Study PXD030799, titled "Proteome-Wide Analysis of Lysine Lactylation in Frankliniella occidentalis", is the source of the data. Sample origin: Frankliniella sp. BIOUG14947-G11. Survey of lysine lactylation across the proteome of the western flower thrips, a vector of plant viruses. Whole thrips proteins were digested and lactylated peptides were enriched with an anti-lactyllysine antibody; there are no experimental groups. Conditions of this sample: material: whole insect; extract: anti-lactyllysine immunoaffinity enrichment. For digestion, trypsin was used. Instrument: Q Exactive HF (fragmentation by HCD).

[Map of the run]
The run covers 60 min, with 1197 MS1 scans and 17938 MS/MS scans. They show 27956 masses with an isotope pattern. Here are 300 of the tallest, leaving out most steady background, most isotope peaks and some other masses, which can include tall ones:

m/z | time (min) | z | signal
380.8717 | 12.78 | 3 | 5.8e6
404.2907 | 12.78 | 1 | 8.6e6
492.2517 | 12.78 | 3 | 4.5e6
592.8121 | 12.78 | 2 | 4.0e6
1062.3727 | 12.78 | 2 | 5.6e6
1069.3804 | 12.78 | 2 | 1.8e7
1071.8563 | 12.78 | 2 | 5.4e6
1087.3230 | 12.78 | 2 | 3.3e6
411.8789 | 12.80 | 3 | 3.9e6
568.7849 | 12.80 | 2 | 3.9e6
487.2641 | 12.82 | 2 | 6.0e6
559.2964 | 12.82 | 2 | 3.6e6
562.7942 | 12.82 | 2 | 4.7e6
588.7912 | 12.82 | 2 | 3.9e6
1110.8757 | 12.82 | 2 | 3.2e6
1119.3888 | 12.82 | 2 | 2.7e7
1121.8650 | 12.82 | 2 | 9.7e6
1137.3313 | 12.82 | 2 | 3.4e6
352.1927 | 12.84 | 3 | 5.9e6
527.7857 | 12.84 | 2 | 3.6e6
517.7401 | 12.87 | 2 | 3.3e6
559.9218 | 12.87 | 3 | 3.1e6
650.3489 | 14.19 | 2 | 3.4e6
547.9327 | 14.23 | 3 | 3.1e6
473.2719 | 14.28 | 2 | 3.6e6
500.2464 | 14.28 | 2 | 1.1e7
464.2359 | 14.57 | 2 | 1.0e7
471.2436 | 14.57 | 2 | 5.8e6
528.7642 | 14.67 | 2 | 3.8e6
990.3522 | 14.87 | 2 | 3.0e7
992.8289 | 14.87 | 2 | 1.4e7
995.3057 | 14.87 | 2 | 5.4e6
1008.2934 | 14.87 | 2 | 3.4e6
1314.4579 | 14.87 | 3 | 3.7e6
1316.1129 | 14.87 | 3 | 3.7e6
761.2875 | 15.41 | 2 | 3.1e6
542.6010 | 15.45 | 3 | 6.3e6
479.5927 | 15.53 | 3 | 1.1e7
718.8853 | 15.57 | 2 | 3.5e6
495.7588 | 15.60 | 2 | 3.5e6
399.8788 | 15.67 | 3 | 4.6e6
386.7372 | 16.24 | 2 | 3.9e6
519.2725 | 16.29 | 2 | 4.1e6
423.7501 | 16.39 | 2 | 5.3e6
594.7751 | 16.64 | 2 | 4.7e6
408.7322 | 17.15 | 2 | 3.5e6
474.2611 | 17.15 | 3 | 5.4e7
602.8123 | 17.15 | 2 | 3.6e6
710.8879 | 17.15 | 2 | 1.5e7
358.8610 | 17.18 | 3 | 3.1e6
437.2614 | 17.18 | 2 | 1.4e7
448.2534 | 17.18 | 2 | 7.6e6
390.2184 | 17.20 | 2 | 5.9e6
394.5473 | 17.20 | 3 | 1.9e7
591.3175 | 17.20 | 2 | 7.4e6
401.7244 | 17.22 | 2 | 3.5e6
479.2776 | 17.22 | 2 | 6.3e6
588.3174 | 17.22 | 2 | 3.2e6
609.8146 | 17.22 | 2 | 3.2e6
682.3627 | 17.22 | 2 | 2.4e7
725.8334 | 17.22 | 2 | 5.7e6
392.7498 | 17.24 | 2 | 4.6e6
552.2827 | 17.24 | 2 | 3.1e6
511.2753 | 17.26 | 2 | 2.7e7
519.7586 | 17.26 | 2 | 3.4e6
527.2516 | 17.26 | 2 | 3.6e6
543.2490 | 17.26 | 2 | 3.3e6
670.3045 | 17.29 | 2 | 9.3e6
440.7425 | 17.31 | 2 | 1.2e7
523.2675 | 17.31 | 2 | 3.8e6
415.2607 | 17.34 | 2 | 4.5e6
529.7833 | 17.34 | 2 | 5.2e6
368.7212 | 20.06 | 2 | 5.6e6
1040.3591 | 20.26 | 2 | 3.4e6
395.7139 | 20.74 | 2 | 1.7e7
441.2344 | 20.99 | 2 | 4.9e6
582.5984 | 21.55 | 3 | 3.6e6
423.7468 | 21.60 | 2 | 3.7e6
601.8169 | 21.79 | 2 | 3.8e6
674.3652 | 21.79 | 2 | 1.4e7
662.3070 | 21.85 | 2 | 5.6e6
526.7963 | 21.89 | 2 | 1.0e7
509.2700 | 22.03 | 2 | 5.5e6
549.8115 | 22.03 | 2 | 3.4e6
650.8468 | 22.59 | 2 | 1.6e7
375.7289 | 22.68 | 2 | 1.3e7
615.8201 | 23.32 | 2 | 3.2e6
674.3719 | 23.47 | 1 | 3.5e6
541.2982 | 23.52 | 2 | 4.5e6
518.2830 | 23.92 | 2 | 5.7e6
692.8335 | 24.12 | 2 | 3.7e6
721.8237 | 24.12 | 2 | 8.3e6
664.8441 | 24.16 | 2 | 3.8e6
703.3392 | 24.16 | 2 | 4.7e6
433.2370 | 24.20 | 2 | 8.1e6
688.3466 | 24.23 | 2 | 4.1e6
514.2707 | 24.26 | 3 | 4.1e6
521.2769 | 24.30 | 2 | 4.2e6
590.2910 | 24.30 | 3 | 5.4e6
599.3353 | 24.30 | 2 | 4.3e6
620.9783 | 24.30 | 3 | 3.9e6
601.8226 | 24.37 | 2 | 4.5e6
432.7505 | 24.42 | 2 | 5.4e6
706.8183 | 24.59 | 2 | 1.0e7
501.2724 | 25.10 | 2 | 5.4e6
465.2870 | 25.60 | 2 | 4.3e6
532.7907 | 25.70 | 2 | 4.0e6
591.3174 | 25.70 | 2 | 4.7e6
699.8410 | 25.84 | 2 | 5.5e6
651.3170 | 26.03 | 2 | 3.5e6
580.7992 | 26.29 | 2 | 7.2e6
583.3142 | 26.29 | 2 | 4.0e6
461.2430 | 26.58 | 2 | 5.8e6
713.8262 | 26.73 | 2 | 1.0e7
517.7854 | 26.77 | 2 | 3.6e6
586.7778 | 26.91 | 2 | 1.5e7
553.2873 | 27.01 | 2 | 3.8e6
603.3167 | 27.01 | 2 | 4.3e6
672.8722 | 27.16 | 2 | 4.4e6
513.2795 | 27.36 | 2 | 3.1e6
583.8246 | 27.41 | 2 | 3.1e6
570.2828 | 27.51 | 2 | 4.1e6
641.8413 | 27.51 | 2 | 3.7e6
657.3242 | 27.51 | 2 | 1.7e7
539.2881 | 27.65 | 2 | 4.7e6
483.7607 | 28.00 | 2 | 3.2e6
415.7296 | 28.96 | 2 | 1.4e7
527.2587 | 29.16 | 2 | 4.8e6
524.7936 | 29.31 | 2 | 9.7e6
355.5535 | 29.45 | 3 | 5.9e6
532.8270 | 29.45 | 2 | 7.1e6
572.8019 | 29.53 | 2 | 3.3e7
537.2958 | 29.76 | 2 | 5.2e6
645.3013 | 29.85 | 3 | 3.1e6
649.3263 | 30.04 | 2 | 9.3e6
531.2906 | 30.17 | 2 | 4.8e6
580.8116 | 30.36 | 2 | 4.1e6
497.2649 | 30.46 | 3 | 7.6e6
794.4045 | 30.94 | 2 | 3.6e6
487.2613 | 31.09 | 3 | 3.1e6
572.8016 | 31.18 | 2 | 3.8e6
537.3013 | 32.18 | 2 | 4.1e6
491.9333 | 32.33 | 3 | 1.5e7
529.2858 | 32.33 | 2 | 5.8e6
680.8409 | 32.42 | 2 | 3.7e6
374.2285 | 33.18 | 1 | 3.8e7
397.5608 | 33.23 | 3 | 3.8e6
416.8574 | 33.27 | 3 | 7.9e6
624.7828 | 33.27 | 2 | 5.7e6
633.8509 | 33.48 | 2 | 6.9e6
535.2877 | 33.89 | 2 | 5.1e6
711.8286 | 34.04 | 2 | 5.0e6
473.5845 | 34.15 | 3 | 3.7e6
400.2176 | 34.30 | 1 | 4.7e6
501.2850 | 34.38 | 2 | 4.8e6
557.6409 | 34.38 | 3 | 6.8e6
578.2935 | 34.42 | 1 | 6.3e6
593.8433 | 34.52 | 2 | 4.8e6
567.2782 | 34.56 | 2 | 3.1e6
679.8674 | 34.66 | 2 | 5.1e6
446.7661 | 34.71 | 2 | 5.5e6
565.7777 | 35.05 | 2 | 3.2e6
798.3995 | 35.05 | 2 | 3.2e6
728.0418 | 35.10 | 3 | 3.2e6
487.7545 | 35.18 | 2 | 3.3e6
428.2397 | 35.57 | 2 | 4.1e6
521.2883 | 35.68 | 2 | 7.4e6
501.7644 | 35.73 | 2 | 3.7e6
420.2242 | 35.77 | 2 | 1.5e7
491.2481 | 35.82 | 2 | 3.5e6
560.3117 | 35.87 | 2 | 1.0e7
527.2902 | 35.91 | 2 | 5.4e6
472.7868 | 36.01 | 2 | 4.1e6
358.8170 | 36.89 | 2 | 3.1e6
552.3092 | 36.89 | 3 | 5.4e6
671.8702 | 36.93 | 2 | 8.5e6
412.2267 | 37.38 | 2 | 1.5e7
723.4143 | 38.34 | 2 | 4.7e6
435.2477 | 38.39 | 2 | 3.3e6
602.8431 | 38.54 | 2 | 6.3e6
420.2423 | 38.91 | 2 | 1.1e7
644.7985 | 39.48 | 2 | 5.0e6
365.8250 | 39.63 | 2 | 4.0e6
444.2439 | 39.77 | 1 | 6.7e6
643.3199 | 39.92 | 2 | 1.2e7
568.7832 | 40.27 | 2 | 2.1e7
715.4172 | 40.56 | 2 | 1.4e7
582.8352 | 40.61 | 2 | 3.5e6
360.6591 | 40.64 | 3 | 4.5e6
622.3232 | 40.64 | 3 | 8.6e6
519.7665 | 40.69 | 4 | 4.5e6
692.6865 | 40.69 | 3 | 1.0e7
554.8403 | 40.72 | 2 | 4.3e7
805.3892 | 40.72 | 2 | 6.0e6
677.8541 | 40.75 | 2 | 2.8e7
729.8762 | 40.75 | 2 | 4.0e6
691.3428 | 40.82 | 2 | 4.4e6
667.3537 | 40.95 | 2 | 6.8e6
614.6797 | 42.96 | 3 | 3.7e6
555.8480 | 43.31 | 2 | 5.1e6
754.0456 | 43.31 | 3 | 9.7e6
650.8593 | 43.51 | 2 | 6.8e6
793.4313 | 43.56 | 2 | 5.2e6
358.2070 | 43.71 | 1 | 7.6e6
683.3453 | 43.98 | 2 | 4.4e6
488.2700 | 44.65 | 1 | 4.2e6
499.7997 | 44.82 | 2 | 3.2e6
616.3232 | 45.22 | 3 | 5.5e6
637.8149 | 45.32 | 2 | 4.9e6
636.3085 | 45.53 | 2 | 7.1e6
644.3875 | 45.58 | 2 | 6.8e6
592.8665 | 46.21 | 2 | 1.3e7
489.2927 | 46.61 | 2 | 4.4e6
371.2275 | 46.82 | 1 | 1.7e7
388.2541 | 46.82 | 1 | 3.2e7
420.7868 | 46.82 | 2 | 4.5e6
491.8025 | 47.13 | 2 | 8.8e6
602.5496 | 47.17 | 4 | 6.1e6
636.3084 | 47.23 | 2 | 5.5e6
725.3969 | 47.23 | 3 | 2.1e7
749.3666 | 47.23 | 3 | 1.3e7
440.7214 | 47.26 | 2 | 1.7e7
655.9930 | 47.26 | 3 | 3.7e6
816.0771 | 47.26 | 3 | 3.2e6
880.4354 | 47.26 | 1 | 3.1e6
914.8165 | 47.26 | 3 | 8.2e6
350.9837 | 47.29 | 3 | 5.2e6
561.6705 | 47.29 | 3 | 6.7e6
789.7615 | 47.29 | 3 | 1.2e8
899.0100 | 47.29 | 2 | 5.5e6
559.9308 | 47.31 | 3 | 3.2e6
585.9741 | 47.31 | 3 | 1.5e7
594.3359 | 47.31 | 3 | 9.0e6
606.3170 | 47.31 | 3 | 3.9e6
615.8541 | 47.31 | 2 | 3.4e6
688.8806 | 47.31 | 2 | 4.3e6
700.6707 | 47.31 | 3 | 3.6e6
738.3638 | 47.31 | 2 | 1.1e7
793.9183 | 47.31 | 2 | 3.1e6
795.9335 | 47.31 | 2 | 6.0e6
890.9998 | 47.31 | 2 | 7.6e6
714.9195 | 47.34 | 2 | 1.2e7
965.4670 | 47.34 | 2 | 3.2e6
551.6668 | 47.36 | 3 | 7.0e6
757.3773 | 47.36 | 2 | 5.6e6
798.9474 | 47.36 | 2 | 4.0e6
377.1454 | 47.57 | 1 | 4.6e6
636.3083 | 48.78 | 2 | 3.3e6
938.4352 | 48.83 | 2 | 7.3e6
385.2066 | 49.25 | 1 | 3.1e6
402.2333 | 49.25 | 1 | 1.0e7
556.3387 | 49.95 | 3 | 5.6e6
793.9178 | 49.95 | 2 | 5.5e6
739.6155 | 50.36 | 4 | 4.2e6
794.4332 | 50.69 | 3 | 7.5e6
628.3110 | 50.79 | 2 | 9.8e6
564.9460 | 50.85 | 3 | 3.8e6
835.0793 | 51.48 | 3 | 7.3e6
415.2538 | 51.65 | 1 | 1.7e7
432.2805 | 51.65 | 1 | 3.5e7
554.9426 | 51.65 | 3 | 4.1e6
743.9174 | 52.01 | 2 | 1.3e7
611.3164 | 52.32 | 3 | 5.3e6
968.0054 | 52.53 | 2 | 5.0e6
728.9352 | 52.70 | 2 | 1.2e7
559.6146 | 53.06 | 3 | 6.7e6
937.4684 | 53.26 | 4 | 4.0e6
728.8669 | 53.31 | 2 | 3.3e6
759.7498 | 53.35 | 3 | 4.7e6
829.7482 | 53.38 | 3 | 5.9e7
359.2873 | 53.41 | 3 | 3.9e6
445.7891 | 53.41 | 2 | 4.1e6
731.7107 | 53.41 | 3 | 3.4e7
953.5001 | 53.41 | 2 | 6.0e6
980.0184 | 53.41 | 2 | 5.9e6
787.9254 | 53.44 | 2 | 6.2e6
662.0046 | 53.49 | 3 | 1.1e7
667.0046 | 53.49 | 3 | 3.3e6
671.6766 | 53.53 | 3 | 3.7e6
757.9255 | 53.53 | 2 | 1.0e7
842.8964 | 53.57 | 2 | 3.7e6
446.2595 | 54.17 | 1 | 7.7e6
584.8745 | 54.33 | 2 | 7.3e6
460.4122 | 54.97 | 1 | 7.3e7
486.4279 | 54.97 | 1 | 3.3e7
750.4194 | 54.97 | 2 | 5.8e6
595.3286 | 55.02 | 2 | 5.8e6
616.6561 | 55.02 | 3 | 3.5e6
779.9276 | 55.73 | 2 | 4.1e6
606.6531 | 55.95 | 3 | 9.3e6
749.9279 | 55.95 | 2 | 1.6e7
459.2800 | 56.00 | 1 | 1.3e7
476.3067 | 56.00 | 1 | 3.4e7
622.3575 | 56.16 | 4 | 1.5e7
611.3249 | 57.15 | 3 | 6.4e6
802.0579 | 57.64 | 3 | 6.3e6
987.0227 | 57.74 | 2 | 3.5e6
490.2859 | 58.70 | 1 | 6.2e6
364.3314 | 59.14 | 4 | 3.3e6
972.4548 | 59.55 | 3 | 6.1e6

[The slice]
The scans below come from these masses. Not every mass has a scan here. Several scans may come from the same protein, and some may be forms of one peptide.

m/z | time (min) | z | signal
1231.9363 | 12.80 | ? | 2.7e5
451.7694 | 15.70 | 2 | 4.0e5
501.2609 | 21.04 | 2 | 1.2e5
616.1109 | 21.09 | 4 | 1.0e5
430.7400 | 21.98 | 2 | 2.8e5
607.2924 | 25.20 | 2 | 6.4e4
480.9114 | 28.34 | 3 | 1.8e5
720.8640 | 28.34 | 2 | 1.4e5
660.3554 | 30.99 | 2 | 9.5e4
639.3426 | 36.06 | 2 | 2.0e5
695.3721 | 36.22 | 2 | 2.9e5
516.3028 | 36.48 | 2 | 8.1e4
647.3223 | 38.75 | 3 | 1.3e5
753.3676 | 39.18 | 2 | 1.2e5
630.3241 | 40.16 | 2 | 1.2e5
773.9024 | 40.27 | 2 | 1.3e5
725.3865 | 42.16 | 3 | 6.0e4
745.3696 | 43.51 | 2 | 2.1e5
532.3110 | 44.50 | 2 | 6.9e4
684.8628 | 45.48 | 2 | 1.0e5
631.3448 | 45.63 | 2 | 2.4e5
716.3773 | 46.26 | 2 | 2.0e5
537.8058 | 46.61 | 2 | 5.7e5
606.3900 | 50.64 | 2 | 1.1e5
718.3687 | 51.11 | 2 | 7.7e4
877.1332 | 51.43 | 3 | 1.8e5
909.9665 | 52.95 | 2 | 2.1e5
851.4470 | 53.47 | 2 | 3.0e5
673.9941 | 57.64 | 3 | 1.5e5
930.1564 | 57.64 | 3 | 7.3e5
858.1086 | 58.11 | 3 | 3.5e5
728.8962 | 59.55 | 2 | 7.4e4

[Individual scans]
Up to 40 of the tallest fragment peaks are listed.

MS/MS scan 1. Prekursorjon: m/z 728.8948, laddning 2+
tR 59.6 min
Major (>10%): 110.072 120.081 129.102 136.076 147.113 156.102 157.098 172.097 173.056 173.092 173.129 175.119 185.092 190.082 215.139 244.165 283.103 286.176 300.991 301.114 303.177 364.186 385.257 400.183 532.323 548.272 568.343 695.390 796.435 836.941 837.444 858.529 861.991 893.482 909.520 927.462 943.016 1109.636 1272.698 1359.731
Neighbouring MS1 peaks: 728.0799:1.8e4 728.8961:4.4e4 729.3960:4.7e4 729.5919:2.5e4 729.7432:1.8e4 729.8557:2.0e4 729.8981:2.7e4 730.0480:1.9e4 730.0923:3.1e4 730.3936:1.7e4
Proposed peptide: PSYK[Lactyl]LTYFPIR
ID confidence: fairly high
From: glutathione transferase (LOC113208988, A0A6J1SUA2, Frankliniella occidentalis)
Explained peaks: 120.081 = F immonium, 136.076 = Y immonium, 157.098 = a(2), 175.119 = y(1), 185.092 = b(2), 385.257 = y(3), 532.323 = y(4), 548.272 = b(4), 695.390 = y(5), 796.435 = y(6), 909.520 = y(7), 1109.636 = y(8), 1272.698 = y(9), 1359.731 = y(10)

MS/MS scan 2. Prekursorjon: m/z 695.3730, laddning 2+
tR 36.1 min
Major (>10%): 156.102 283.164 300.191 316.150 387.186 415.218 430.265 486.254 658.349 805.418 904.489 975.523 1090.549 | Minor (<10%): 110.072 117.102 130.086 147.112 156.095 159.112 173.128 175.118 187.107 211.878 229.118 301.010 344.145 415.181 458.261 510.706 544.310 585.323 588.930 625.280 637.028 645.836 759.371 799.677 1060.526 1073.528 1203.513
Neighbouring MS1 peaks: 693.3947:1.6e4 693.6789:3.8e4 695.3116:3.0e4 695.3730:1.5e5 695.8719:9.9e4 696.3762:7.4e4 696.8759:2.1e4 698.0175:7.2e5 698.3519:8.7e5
Proposed peptide: VK[Lactyl]DAVFNNPSVK
ID confidence: fairly high
From: glutathione transferase (LOC113208988, A0A6J1SUA2, Frankliniella occidentalis)
Explained peaks: 130.086 = y(1)-NH3, 147.112 = y(1), 159.112 = int SV-CO, 187.107 = int SV, 283.164 = b(2)-NH3, 300.191 = b(2), 316.150 = int K[Lactyl]D, 387.186 = int K[Lactyl]DA, 415.218 = b(3), 430.265 = y(4), 458.261 = a(4), 486.254 = b(4), 544.310 = y(5), 585.323 = b(5), 645.836 = y(11) 2+, 658.349 = y(6), 805.418 = y(7), 904.489 = y(8), 975.523 = y(9), 1073.528 = y(10)-NH3, 1090.549 = y(10)

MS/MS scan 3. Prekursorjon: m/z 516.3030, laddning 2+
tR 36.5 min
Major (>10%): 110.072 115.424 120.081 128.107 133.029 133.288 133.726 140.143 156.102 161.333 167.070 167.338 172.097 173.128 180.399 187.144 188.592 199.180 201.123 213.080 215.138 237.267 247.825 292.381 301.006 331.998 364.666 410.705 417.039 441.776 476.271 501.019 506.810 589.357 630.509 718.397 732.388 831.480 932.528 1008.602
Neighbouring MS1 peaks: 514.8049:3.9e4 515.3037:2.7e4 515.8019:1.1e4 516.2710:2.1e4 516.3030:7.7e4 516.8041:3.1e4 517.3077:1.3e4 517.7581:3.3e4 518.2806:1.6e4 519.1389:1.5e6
Proposed peptide: VTLELKEK[Lactyl]
ID confidence: medium
Alternative assignments: VTLELK[Lactyl]EK (very low)
From: Neurochondrin homolog (LOC113216684, A0A6J1TKQ8, Frankliniella occidentalis)
Explained peaks, assuming the first: 173.128 = a(2), 201.123 = b(2), 476.271 = y(3), 589.357 = y(4), 718.397 = y(5), 831.480 = y(6), 932.528 = y(7)

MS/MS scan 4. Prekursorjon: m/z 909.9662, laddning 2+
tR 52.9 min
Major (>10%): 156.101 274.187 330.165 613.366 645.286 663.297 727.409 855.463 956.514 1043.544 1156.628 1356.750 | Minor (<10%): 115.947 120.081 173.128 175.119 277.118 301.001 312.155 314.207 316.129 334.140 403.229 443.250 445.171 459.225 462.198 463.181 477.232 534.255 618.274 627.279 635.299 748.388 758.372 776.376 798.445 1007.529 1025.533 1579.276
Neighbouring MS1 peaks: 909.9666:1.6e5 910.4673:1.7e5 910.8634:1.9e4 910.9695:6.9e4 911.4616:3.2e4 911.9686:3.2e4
Proposed peptide: EGFEK[Lactyl]ISTGANPIEVR
ID confidence: fairly high
From: Heat shock protein 60 (hsp60, I6ZGD4, Frankliniella occidentalis)
Explained peaks: 120.081 = F immonium, 175.119 = y(1), 274.187 = y(2), 277.118 = int FE, 312.155 = int EK[Lactyl]-H2O, 314.207 = int K[Lactyl]I, 316.129 = b(3)-H2O, 330.165 = int EK[Lactyl], 334.140 = b(3), 403.229 = y(3), 443.250 = int EK[Lactyl]I, 445.171 = b(4)-H2O, 459.225 = int FEK[Lactyl]-H2O, 463.181 = b(4), 477.232 = int FEK[Lactyl], 534.255 = int GFEK[Lactyl], 613.366 = y(5), 635.299 = a(5), 645.286 = b(5)-H2O, 663.297 = b(5), 727.409 = y(6), 748.388 = a(6), 758.372 = b(6)-H2O, 776.376 = b(6), 798.445 = y(7), 855.463 = y(8), 956.514 = y(9), 1025.533 = y(10)-H2O, 1043.544 = y(10), 1156.628 = y(11), 1356.750 = y(12)

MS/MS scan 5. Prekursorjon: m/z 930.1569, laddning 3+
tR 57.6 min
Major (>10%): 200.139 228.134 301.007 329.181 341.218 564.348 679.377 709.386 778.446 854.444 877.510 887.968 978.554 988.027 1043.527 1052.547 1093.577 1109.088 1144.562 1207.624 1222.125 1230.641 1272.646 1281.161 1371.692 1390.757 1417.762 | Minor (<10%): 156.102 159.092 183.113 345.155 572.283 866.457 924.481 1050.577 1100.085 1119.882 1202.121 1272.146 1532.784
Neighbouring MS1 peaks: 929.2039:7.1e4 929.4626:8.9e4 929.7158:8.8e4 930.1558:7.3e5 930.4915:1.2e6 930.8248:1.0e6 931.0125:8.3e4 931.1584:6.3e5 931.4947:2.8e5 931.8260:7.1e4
Proposed peptide: unassigned

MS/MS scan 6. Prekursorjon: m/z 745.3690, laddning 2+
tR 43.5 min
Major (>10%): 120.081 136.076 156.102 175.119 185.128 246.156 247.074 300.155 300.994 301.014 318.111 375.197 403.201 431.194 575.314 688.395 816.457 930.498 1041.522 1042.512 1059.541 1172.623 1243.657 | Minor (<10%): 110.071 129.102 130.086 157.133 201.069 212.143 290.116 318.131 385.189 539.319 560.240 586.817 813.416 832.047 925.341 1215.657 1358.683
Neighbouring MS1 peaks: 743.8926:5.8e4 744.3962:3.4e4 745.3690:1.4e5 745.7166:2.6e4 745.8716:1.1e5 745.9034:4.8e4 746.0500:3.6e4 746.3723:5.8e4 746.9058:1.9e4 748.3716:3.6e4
Proposed peptide: MDALENQLK[Lactyl]EAR
ID confidence: fairly high
From: Tropomyosin Per a 7.0102 isoform X8 (LOC113209560, A0A9C6WX62, Frankliniella occidentalis)
Explained peaks: 157.133 = int AL-CO, 175.119 = y(1), 185.128 = int AL, 246.156 = y(2), 247.074 = b(2), 290.116 = a(3), 300.155 = int DAL, 318.111 = b(3), 375.197 = y(3), 403.201 = a(4), 431.194 = b(4), 560.240 = b(5), 575.314 = y(4), 586.817 = y(9) 2+, 688.395 = y(5), 816.457 = y(6), 930.498 = y(7), 1041.522 = y(8)-H2O, 1042.512 = y(8)-NH3, 1059.541 = y(8), 1172.623 = y(9), 1243.657 = y(10), 1358.683 = y(11)

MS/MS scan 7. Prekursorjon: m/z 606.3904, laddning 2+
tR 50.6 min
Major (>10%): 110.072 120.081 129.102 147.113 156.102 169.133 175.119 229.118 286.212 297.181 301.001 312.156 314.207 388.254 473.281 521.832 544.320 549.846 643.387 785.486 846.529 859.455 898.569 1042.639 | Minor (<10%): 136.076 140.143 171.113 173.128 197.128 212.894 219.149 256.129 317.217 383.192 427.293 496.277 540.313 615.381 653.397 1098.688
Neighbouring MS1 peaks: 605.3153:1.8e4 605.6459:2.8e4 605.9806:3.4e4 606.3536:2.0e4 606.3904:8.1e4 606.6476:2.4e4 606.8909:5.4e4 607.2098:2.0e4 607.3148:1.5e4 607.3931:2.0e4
Proposed peptide: LK[Lactyl]IGLQVAAVK
ID confidence: fairly high
From: Heat shock protein 60 (hsp60, I6ZGD4, Frankliniella occidentalis)
Explained peaks: 129.102 = y(1)-H2O, 147.113 = y(1), 171.113 = int IG, 286.212 = a(2), 297.181 = b(2)-NH3, 314.207 = b(2), 317.217 = y(3), 388.254 = y(4), 427.293 = b(3), 549.846 = y(10) 2+, 615.381 = y(6), 785.486 = y(8), 898.569 = y(9), 1098.688 = y(10)

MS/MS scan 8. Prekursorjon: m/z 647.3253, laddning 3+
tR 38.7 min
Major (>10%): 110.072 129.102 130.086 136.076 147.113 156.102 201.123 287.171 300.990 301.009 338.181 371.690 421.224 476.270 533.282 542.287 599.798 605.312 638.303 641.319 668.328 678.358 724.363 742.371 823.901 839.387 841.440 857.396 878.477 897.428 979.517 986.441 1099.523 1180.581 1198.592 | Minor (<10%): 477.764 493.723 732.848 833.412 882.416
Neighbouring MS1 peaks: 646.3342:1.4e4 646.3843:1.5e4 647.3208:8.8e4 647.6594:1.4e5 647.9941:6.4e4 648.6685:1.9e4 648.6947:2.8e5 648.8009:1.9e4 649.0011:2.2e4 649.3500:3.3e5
Proposed peptide: EVDRLEDELVHEK[Lactyl]EK
ID confidence: fairly high
From: Tropomyosin Per a 7.0102 isoform X8 (LOC113209560, A0A9C6WX62, Frankliniella occidentalis)
Explained peaks: 110.072 = H immonium, 129.102 = y(1)-H2O, 130.086 = y(1)-NH3, 147.113 = y(1), 201.123 = a(2), 371.690 = b(6) 2+, 421.224 = y(6) 2+, 476.270 = y(3), 477.764 = y(7) 2+, 493.723 = b(8) 2+, 533.282 = y(8)-H2O 2+, 542.287 = y(8) 2+, 599.798 = b(10) 2+, 605.312 = y(4), 641.319 = precursor-H2O 3+, 668.328 = b(11) 2+, 724.363 = b(6)-H2O, 732.848 = b(12) 2+, 742.371 = b(6), 823.901 = b(13)-H2O 2+, 839.387 = b(7)-H2O, 841.440 = y(6), 857.396 = b(7), 897.428 = b(14) 2+, 986.441 = b(8), 1099.523 = b(9), 1180.581 = b(10)-H2O, 1198.592 = b(10)

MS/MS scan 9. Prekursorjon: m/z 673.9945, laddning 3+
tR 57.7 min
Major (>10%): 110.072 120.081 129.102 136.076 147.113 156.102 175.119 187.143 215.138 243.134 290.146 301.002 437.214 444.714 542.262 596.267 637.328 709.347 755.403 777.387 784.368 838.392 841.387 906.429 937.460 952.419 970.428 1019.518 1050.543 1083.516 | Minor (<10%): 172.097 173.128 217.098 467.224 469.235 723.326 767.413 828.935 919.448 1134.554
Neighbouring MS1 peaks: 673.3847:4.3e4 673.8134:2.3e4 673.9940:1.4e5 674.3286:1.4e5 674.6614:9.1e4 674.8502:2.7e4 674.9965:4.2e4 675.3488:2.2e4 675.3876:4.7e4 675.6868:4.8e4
Proposed peptide: TLHDELEVIEGM[Oxidation]K[Lactyl]FDR
ID confidence: fairly high
From: Heat shock protein 60 (hsp60, I6ZGD4, Frankliniella occidentalis)
Explained peaks: 110.072 = H immonium, 120.081 = F immonium, 175.119 = y(1), 187.143 = a(2), 215.138 = b(2), 243.134 = int EL, 290.146 = y(2), 437.214 = y(3), 467.224 = b(4), 469.235 = b(8) 2+, 542.262 = y(8) 2+, 596.267 = b(5), 637.328 = y(4), 709.347 = b(6), 777.387 = y(6)-CH4SO, 784.368 = y(5), 838.392 = b(7), 841.387 = y(6), 906.429 = y(7)-CH4SO, 919.448 = b(8)-H2O, 937.460 = b(8), 952.419 = y(7)-H2O, 970.428 = y(7), 1019.518 = y(8)-CH4SO, 1050.543 = b(9), 1083.516 = y(8)

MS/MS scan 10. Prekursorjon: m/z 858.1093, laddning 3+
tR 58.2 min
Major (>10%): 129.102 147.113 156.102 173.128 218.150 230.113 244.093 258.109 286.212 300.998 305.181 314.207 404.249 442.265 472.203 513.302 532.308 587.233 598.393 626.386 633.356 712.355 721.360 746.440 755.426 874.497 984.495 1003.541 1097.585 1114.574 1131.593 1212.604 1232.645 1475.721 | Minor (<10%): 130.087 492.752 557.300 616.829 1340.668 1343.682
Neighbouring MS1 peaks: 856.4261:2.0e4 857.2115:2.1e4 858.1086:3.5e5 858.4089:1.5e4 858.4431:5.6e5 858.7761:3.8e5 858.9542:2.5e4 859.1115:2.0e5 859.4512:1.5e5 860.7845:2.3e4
Proposed peptide: K[Lactyl]IQAIENDLDQTQEQLTQVSAK
ID confidence: fairly high
From: Tropomyosin Per a 7.0102 isoform X8 (LOC113209560, A0A9C6WX62, Frankliniella occidentalis)
Explained peaks: 129.102 = y(1)-H2O, 130.087 = y(1)-NH3, 147.113 = y(1), 173.128 = a(1), 218.150 = y(2), 230.113 = int QT, 244.093 = int EN, 258.109 = int QE, 286.212 = a(2), 305.181 = y(3), 314.207 = b(2), 404.249 = y(4), 442.265 = b(3), 472.203 = int IEND, 492.752 = b(8) 2+, 513.302 = b(4), 532.308 = y(5), 557.300 = y(10)-H2O 2+, 598.393 = a(5), 616.829 = y(11) 2+, 626.386 = b(5), 633.356 = y(6), 712.355 = b(12)-H2O 2+, 721.360 = b(12) 2+, 746.440 = y(7), 755.426 = b(6), 874.497 = y(8), 984.495 = b(8), 1003.541 = y(9), 1097.585 = b(9), 1114.574 = y(10)-NH3, 1131.593 = y(10), 1212.604 = b(10), 1232.645 = y(11), 1340.668 = b(11), 1343.682 = y(12)-NH3, 1475.721 = y(13)

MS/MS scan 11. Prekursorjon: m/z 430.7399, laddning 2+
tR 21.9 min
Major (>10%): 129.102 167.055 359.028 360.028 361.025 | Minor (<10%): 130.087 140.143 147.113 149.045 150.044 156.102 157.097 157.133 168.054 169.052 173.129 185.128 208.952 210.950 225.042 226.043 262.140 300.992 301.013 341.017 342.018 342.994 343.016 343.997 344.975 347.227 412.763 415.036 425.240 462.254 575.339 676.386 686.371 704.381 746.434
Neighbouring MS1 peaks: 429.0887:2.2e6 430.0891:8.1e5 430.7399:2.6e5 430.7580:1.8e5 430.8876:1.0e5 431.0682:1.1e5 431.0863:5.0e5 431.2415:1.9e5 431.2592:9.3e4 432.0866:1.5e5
Proposed peptide: GVELK[Lactyl]DK
ID confidence: low
From: Heat shock protein 60 (hsp60, I6ZGD4, Frankliniella occidentalis), if the peptide is right
Explained peaks: 129.102 = a(2), 130.087 = y(1)-NH3, 147.113 = y(1), 157.097 = b(2), 262.140 = y(2), 462.254 = y(3), 575.339 = y(4), 686.371 = y(5)-H2O, 704.381 = y(5)

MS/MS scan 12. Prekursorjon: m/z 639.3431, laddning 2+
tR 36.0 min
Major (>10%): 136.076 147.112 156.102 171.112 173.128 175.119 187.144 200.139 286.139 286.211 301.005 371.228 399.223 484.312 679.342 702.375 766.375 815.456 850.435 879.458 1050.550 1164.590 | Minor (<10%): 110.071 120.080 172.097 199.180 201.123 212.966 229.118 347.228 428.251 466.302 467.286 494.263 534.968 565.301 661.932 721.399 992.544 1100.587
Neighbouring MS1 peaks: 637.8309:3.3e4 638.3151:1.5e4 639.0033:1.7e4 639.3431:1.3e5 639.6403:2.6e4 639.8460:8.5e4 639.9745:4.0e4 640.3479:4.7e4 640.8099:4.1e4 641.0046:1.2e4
Proposed peptide: IGDLISNAM[Oxidation]K[Lactyl]K
ID confidence: fairly high
From: Heat shock protein 60 (hsp60, I6ZGD4, Frankliniella occidentalis)
Explained peaks: 147.112 = y(1), 171.112 = b(2), 173.128 = int IS-CO, 201.123 = int IS, 229.118 = int DL, 286.139 = b(3), 347.228 = y(2), 371.228 = a(4), 399.223 = b(4), 428.251 = int LISN, 494.263 = y(3), 565.301 = y(4), 679.342 = y(5), 702.375 = y(6)-CH4SO, 766.375 = y(6), 815.456 = y(7)-CH4SO, 879.458 = y(7), 992.544 = y(8), 1100.587 = y(10)-CH4SO, 1164.590 = y(10)

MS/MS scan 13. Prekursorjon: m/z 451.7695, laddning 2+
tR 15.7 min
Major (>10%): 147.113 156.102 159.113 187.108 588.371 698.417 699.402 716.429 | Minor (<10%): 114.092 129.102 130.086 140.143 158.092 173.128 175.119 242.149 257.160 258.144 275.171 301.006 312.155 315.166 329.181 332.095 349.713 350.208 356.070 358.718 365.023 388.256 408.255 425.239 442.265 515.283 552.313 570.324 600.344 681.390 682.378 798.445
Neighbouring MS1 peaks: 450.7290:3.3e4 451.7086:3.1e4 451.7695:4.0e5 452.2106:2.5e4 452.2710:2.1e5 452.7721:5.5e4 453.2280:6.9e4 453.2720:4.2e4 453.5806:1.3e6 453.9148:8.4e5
Proposed peptide: SVQK[Lactyl]LQK
ID confidence: fairly high
From: Tropomyosin Per a 7.0102 isoform X8 (LOC113209560, A0A9C6WX62, Frankliniella occidentalis)
Explained peaks: 129.102 = y(1)-H2O, 130.086 = y(1)-NH3, 147.113 = y(1), 159.113 = a(2), 187.108 = b(2), 242.149 = int LQ, 257.160 = y(2)-H2O, 258.144 = b(4) 2+, 275.171 = y(2), 315.166 = b(3), 329.181 = int QK[Lactyl], 350.208 = y(5)-NH3 2+, 358.718 = y(5) 2+, 388.256 = y(3), 408.255 = y(6) 2+, 442.265 = int QK[Lactyl]L, 515.283 = b(4), 570.324 = int QK[Lactyl]LQ, 588.371 = y(4), 699.402 = y(5)-NH3, 716.429 = y(5)

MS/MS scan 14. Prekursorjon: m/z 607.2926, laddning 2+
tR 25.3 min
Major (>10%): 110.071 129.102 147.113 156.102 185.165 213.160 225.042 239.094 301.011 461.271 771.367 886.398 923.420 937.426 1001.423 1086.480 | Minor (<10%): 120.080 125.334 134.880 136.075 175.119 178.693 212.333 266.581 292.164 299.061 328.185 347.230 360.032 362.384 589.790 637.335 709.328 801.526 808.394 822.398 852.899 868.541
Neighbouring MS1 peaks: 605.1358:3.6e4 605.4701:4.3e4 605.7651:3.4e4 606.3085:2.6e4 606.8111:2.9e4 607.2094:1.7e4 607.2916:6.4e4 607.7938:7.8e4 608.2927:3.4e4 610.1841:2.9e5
Proposed peptide: LVDDYM[Oxidation]NK[Lactyl]K
ID confidence: fairly high
From: S-(hydroxymethyl)glutathione dehydrogenase (LOC113203041, A0A6J1S288, Frankliniella occidentalis)
Explained peaks: 129.102 = y(1)-H2O, 136.075 = Y immonium, 147.113 = y(1), 185.165 = a(2), 213.160 = b(2), 328.185 = b(3), 347.230 = y(2), 461.271 = y(3), 771.367 = y(5), 822.398 = y(6)-CH4SO, 886.398 = y(6), 937.426 = y(7)-CH4SO, 1001.423 = y(7)

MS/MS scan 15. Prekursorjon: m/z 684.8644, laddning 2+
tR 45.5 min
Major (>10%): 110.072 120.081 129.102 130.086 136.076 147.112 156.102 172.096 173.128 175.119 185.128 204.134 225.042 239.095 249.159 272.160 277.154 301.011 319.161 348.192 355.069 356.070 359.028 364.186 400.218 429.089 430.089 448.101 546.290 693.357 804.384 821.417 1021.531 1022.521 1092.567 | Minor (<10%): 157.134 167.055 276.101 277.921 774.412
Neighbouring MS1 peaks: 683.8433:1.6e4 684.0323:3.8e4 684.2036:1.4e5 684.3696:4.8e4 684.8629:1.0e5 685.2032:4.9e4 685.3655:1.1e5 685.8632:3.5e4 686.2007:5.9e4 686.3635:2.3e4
Proposed peptide: YLAK[Lactyl]QFNIDGK
ID confidence: fairly high
From: glutathione transferase (LOC113208988, A0A6J1SUA2, Frankliniella occidentalis)
Explained peaks: 120.081 = F immonium, 129.102 = y(1)-H2O, 130.086 = y(1)-NH3, 136.076 = Y immonium, 147.112 = y(1), 157.134 = int LA-CO, 185.128 = int LA, 204.134 = y(2), 249.159 = a(2), 272.160 = int AK[Lactyl], 277.154 = b(2), 319.161 = y(3), 348.192 = b(3), 400.218 = int AK[Lactyl]Q, 546.290 = y(5), 693.357 = y(6), 804.384 = y(7)-NH3, 821.417 = y(7), 1021.531 = y(8), 1092.567 = y(9)

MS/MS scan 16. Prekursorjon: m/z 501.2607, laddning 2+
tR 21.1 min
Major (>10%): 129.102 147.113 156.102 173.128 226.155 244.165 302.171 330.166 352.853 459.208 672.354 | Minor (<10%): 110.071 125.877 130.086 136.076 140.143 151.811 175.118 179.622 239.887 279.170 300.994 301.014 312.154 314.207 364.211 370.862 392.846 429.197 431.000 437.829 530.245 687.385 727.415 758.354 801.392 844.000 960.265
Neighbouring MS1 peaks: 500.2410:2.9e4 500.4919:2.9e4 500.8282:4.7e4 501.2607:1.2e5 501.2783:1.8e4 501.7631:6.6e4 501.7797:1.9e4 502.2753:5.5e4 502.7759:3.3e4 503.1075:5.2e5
Proposed peptide: K[Lactyl]EEALDPK
ID confidence: fairly high
From: Neurochondrin homolog (LOC113216684, A0A6J1TKQ8, Frankliniella occidentalis)
Explained peaks: 129.102 = y(1)-H2O, 130.086 = y(1)-NH3, 147.113 = y(1), 173.128 = a(1), 226.155 = y(2)-H2O, 244.165 = y(2), 302.171 = a(2), 312.154 = b(2)-H2O, 330.166 = b(2), 429.197 = int EALD, 459.208 = b(3), 530.245 = b(4), 672.354 = y(6), 758.354 = b(6), 801.392 = y(7)

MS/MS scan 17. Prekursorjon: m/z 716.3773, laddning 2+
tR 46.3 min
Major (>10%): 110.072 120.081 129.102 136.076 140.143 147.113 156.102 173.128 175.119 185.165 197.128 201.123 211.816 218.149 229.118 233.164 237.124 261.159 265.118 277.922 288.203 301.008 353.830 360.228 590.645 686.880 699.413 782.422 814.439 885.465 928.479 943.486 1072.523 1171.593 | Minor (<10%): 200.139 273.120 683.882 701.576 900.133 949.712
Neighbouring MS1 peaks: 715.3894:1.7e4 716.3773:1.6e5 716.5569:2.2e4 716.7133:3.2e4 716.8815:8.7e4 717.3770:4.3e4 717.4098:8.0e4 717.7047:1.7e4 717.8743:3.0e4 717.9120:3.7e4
Proposed peptide: FIVEEDPNK[Lactyl]LR
ID confidence: fairly high
From: Troponin C, isoallergen Bla g 6.0101 (LOC113206744, A0A9C6TYL8, Frankliniella occidentalis)
Explained peaks: 120.081 = F immonium, 175.119 = y(1), 201.123 = int VE-CO, 229.118 = int VE, 233.164 = a(2), 261.159 = b(2), 288.203 = y(2), 360.228 = b(3), 699.413 = y(5), 814.439 = y(6), 943.486 = y(7), 1072.523 = y(8), 1171.593 = y(9)

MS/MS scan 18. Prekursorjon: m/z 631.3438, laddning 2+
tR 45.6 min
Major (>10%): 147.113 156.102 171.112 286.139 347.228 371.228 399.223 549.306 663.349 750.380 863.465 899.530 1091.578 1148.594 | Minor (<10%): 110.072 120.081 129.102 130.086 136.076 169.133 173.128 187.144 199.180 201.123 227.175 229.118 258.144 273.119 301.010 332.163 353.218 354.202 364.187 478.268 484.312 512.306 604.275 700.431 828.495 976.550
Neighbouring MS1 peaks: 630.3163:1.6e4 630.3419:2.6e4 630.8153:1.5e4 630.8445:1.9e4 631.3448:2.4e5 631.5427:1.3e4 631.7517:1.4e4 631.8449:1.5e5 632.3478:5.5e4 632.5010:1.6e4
Compared with scan 12, this peptide measures about 16.00 Da lighter. Shared peaks include scan 12's b(2), b(3), b(4), y(1) and y(2). Moved by the same mass: that scan's y(3) to 478.268, y(4) to 549.306, y(5) to 663.349, y(6) to 750.380, y(7) to 863.465.
Proposed peptide: IGDLISNAMK[Lactyl]K
ID confidence: fairly high
From: Heat shock protein 60 (hsp60, I6ZGD4, Frankliniella occidentalis)
Explained peaks: 129.102 = y(1)-H2O, 130.086 = y(1)-NH3, 147.113 = y(1), 171.112 = b(2), 173.128 = int IS-CO, 199.180 = int LI-CO, 201.123 = int IS, 227.175 = int LI, 229.118 = int DL, 258.144 = a(3), 273.119 = int SNA, 286.139 = b(3), 332.163 = int MK[Lactyl], 347.228 = y(2), 371.228 = a(4), 399.223 = b(4), 478.268 = y(3), 484.312 = a(5), 512.306 = b(5), 549.306 = y(4), 663.349 = y(5), 750.380 = y(6), 863.465 = y(7), 976.550 = y(8), 1091.578 = y(9), 1148.594 = y(10)

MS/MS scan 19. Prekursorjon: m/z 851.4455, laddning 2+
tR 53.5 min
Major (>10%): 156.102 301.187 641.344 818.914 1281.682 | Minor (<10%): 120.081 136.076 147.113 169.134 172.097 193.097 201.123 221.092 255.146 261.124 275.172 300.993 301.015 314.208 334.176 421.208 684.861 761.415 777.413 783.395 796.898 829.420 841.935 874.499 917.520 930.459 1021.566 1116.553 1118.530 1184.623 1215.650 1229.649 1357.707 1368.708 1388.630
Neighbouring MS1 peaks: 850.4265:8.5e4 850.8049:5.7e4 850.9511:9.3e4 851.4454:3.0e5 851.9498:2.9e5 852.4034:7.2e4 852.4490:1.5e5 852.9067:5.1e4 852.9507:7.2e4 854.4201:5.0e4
Proposed peptide: GYISPYFINTAK[Lactyl]GAK
ID confidence: medium
From: Heat shock protein 60 (hsp60, I6ZGD4, Frankliniella occidentalis), if the peptide is right
Explained peaks: 120.081 = F immonium, 136.076 = Y immonium, 147.113 = y(1), 193.097 = a(2), 201.123 = y(2)-NH3, 221.092 = b(2), 275.172 = y(3), 334.176 = b(3), 421.208 = b(4), 641.344 = y(11) 2+, 684.861 = y(12) 2+, 761.415 = y(7), 874.499 = y(8), 1021.566 = y(9), 1184.623 = y(10), 1281.682 = y(11), 1368.708 = y(12)

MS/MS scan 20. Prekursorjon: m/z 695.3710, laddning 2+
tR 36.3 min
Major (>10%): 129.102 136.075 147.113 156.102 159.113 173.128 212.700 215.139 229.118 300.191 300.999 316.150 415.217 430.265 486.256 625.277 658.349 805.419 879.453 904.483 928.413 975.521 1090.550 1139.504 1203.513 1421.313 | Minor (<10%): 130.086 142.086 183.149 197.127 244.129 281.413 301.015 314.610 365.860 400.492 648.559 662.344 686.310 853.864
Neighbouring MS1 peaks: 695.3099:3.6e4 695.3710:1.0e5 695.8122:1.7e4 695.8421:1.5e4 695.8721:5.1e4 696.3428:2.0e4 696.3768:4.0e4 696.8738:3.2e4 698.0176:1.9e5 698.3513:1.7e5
The same precursor as scan 2 and at about the same time. Shared peaks include that scan's b(4), y(1), y(4), y(6), y(7), y(8), y(9) and y(10).
Proposed peptide: VK[Lactyl]DAVFNNPSVK
ID confidence: fairly high
From: glutathione transferase (LOC113208988, A0A6J1SUA2, Frankliniella occidentalis)
Explained peaks: 129.102 = y(1)-H2O, 130.086 = y(1)-NH3, 147.113 = y(1), 300.191 = b(2), 316.150 = int K[Lactyl]D, 415.217 = b(3), 430.265 = y(4), 486.256 = b(4), 658.349 = y(6), 805.419 = y(7), 904.483 = y(8), 975.521 = y(9), 1090.550 = y(10)

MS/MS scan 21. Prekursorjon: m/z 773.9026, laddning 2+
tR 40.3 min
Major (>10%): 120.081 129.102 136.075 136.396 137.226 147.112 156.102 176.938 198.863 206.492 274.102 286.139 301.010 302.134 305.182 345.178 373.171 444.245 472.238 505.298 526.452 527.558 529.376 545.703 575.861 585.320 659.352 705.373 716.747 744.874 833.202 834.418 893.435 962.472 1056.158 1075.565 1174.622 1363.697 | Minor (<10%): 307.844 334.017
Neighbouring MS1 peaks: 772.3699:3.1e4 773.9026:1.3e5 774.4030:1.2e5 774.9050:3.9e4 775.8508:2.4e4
Proposed peptide: VSDAVLQEAEK[Lactyl]SAK
ID confidence: fairly high
From: Proteasome subunit alpha type (LOC113203455, A0A6J1S5C0, Frankliniella occidentalis)
Explained peaks: 129.102 = y(1)-H2O, 147.112 = y(1), 274.102 = int SDA, 286.139 = int DAV, 302.134 = b(3), 305.182 = y(3), 345.178 = a(4), 373.171 = b(4), 444.245 = a(5), 472.238 = b(5), 505.298 = y(4), 585.320 = b(6), 705.373 = y(6), 834.418 = y(7), 962.472 = y(8), 1075.565 = y(9), 1174.622 = y(10)

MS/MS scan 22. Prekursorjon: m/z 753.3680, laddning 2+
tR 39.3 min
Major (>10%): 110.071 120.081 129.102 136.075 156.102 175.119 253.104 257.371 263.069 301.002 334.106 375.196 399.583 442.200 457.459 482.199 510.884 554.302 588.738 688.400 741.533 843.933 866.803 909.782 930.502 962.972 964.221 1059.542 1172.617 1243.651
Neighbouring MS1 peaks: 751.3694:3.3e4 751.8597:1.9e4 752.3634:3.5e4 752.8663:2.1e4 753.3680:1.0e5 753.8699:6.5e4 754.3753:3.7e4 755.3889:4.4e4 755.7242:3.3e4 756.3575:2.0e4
Relative to scan 6, this peptide measures about 16.00 Da heavier. Shared peaks include scan 6's y(1), y(3), y(5), y(7), y(8), y(9) and y(10). Moved by the same mass: scan 6's b(2) to 263.069, b(3) to 334.106.
Proposed peptide: M[Oxidation]DALENQLK[Lactyl]EAR
ID confidence: fairly high
From: Tropomyosin Per a 7.0102 isoform X8 (LOC113209560, A0A9C6WX62, Frankliniella occidentalis)
Explained peaks: 175.119 = y(1), 263.069 = b(2), 334.106 = b(3), 375.196 = y(3), 688.400 = y(5), 930.502 = y(7), 1059.542 = y(8), 1172.617 = y(9), 1243.651 = y(10)

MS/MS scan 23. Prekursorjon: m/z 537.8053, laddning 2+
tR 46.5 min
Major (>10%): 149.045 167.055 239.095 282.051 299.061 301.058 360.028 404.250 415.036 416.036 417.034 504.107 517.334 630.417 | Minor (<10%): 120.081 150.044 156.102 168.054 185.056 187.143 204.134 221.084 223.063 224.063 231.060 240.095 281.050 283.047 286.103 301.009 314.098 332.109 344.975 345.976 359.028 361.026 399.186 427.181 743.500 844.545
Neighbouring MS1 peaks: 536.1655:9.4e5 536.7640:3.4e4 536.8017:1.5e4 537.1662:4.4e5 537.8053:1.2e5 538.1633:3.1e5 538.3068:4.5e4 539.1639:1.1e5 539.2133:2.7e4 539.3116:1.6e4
Proposed peptide: DDTLLLK[Lactyl]GK
ID confidence: fairly high
From: Heat shock protein 60 (hsp60, I6ZGD4, Frankliniella occidentalis)
Explained peaks: 204.134 = y(2), 231.060 = b(2), 314.098 = b(3)-H2O, 332.109 = b(3), 404.250 = y(3), 427.181 = b(4)-H2O, 517.334 = y(4), 630.417 = y(5), 743.500 = y(6), 844.545 = y(7)

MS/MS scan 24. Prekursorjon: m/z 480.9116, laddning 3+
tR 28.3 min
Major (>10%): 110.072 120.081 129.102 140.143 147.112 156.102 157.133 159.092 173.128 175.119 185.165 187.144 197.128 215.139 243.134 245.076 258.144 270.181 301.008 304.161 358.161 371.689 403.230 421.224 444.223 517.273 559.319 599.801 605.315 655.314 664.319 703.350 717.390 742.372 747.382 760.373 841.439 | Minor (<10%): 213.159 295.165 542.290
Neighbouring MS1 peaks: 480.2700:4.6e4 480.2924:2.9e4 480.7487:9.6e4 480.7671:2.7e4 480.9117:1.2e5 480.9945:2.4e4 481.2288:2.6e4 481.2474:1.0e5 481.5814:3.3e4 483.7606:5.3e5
Relative to scan 8, this peptide measures about 499.24 Da lighter. Shared peaks include scan 8's y(1), y(4), y(6), y(6) 2+ and y(8) 2+. Moved by the same mass: that scan's b(6) to 243.134 (b(2) here), b(7) to 358.161 (b(3) here).
Proposed peptide: LEDELVHEK[Lactyl]EK
ID confidence: fairly high
From: Tropomyosin Per a 7.0102 isoform X8 (LOC113209560, A0A9C6WX62, Frankliniella occidentalis)
Explained peaks: 110.072 = H immonium, 129.102 = y(1)-H2O, 147.112 = y(1), 215.139 = a(2), 243.134 = b(2), 258.144 = y(2)-H2O, 358.161 = b(3), 371.689 = y(5) 2+, 421.224 = y(6) 2+, 542.290 = y(8) 2+, 599.801 = y(9) 2+, 605.315 = y(4), 655.314 = y(10)-H2O 2+, 664.319 = y(10) 2+, 742.372 = y(5), 841.439 = y(6)

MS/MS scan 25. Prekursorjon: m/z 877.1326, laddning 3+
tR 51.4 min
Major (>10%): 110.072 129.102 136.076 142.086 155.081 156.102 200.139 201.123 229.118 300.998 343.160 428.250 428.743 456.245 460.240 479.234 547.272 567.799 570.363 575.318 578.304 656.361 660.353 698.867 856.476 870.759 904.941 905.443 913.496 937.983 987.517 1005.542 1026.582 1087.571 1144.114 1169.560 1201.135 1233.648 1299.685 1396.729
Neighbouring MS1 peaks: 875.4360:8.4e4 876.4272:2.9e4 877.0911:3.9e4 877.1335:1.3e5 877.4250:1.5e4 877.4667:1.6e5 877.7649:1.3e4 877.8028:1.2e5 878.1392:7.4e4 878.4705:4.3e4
Proposed peptide: VENLK[Lactyl]VNAGHVPGTDLGPVISPESK
ID confidence: fairly high
From: Probable methylmalonate-semialdehyde/malonate-semialdehyde dehydrogenase [acylating], mitochondrial (LOC113205238, A0A6J1SBD6, Frankliniella occidentalis)
Explained peaks: 110.072 = H immonium, 129.102 = y(1)-H2O, 155.081 = int PG, 201.123 = a(2), 229.118 = b(2), 343.160 = b(3), 428.250 = a(4), 428.743 = y(8) 2+, 456.245 = b(4), 460.240 = y(4), 547.272 = y(5), 567.799 = b(10) 2+, 656.361 = b(5), 660.353 = y(6), 698.867 = y(14) 2+, 856.476 = y(8), 913.496 = y(9), 937.983 = y(19) 2+, 987.517 = y(20) 2+, 1026.582 = y(10), 1087.571 = y(21) 2+, 1144.114 = y(22) 2+, 1201.135 = y(23) 2+, 1233.648 = b(11), 1299.685 = y(13), 1396.729 = y(14)

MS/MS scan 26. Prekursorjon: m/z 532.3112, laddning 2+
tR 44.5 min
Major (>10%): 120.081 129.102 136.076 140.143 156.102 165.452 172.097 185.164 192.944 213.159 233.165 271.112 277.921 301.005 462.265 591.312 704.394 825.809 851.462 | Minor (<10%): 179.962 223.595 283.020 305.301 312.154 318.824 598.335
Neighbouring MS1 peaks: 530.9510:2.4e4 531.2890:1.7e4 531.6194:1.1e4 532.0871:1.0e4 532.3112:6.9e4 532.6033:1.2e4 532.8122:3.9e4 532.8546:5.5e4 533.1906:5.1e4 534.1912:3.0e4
Proposed peptide: VIFLEK[Lactyl]SR
ID confidence: fairly high
From: Single-stranded DNA-binding protein, mitochondrial (LOC113208052, A0A6J1SMW4, Frankliniella occidentalis)
Explained peaks: 120.081 = F immonium, 185.164 = a(2), 213.159 = b(2), 462.265 = y(3), 591.312 = y(4), 704.394 = y(5), 851.462 = y(6)

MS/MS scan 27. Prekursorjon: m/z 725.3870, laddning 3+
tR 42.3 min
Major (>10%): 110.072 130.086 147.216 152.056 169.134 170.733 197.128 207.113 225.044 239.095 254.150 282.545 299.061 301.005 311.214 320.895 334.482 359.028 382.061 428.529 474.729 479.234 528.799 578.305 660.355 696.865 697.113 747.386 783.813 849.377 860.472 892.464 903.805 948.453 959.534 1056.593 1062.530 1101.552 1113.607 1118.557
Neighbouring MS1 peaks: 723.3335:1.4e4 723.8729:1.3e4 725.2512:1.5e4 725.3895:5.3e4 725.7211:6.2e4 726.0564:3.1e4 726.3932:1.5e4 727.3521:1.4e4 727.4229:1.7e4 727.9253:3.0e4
Proposed peptide: VNAGHVPGTDLGPVISPESK[Lactyl]K
ID confidence: very low
From: Probable methylmalonate-semialdehyde/malonate-semialdehyde dehydrogenase [acylating], mitochondrial (LOC113205238, A0A6J1SBD6, Frankliniella occidentalis), if the peptide is right
Explained peaks: 110.072 = H immonium, 130.086 = y(1)-NH3, 169.134 = int VP-CO, 197.128 = int VP, 254.150 = int VPG, 474.729 = b(10) 2+, 479.234 = b(5), 528.799 = y(9) 2+, 578.305 = b(6), 660.355 = y(5), 747.386 = y(6), 860.472 = y(7), 948.453 = b(10), 959.534 = y(8), 1056.593 = y(9), 1113.607 = y(10), 1118.557 = b(12)

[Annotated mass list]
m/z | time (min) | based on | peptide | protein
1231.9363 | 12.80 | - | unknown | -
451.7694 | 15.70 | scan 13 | SVQK[Lactyl]LQK | Tropomyosin Per a 7.0102 isoform X8 (A0A9C6WX62)
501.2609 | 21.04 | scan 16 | K[Lactyl]EEALDPK | Neurochondrin homolog (A0A6J1TKQ8)
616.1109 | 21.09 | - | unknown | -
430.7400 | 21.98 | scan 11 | GVELK[Lactyl]DK (only a guess) | hsp60, if the peptide is right
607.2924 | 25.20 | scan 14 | LVDDYM[Oxidation]NK[Lactyl]K | S-(hydroxymethyl)glutathione dehydrogenase (A0A6J1S288)
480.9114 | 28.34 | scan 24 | LEDELVHEK[Lactyl]EK | Tropomyosin Per a 7.0102 isoform X8 (A0A9C6WX62)
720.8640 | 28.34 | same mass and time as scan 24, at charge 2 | LEDELVHEK[Lactyl]EK | Tropomyosin Per a 7.0102 isoform X8 (A0A9C6WX62)
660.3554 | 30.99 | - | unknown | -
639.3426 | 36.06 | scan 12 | IGDLISNAM[Oxidation]K[Lactyl]K | hsp60
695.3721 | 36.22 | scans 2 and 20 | VK[Lactyl]DAVFNNPSVK | glutathione transferase (A0A6J1SUA2)
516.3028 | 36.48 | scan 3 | VTLELKEK[Lactyl] (site uncertain) | Neurochondrin homolog (A0A6J1TKQ8)
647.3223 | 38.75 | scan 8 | EVDRLEDELVHEK[Lactyl]EK | Tropomyosin Per a 7.0102 isoform X8 (A0A9C6WX62)
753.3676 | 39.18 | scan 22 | M[Oxidation]DALENQLK[Lactyl]EAR | Tropomyosin Per a 7.0102 isoform X8 (A0A9C6WX62)
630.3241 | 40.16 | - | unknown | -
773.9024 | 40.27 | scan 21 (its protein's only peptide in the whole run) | VSDAVLQEAEK[Lactyl]SAK | Proteasome subunit alpha type (A0A6J1S5C0) (rests on one peptide)
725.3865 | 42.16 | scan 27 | VNAGHVPGTDLGPVISPESK[Lactyl]K (only a guess) | Probable methylmalonate-semialdehyde/malonate-semialdehyde dehydrogenase [acylating], mitochondrial (A0A6J1SBD6), if the peptide is right
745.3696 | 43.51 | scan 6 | MDALENQLK[Lactyl]EAR | Tropomyosin Per a 7.0102 isoform X8 (A0A9C6WX62)
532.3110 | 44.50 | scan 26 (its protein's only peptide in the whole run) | VIFLEK[Lactyl]SR | Single-stranded DNA-binding protein, mitochondrial (A0A6J1SMW4) (rests on one peptide)
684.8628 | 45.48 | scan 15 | YLAK[Lactyl]QFNIDGK | glutathione transferase (A0A6J1SUA2)
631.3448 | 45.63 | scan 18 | IGDLISNAMK[Lactyl]K | hsp60
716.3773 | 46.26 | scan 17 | FIVEEDPNK[Lactyl]LR | Troponin C, isoallergen Bla g 6.0101 (A0A9C6TYL8)
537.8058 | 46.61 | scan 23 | DDTLLLK[Lactyl]GK | hsp60
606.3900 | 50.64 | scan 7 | LK[Lactyl]IGLQVAAVK | hsp60
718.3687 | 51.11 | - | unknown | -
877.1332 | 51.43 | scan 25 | VENLK[Lactyl]VNAGHVPGTDLGPVISPESK | Probable methylmalonate-semialdehyde/malonate-semialdehyde dehydrogenase [acylating], mitochondrial (A0A6J1SBD6)
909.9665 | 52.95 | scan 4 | EGFEK[Lactyl]ISTGANPIEVR | hsp60
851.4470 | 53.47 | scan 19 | GYISPYFINTAK[Lactyl]GAK (uncertain) | hsp60, if the peptide is right
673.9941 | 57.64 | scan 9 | TLHDELEVIEGM[Oxidation]K[Lactyl]FDR | hsp60
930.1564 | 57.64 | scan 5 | unknown | -
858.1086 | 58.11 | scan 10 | K[Lactyl]IQAIENDLDQTQEQLTQVSAK | Tropomyosin Per a 7.0102 isoform X8 (A0A9C6WX62)
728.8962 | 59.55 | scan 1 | PSYK[Lactyl]LTYFPIR | glutathione transferase (A0A6J1SUA2)

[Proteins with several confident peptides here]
- Scans 1, 2, 15 and 20: 3 peptides of glutathione transferase (LOC113208988, A0A6J1SUA2, Frankliniella occidentalis). These scans cover residues 2-12, 70-80 and 183-194 of its 205 residues.
- Scans 3 and 16: 2 peptides of Neurochondrin homolog (LOC113216684, A0A6J1TKQ8, Frankliniella occidentalis). These scans cover residues 373-380 and 516-523 of its 743 residues.
- Scans 4, 7, 9, 12, 18 and 23: 5 peptides of Heat shock protein 60 (hsp60, I6ZGD4, Frankliniella occidentalis). These scans cover residues 122-137, 178-188, 202-217, 287-297 and 349-357 of its 575 residues. Scans 11 and 19 may belong here too.
- Scans 6, 8, 10, 13, 22 and 24: 5 peptides of Tropomyosin Per a 7.0102 isoform X8 (LOC113209560, A0A9C6WX62, Frankliniella occidentalis). These scans cover residues 49-70, 141-152 and 245-266 of its 283 residues.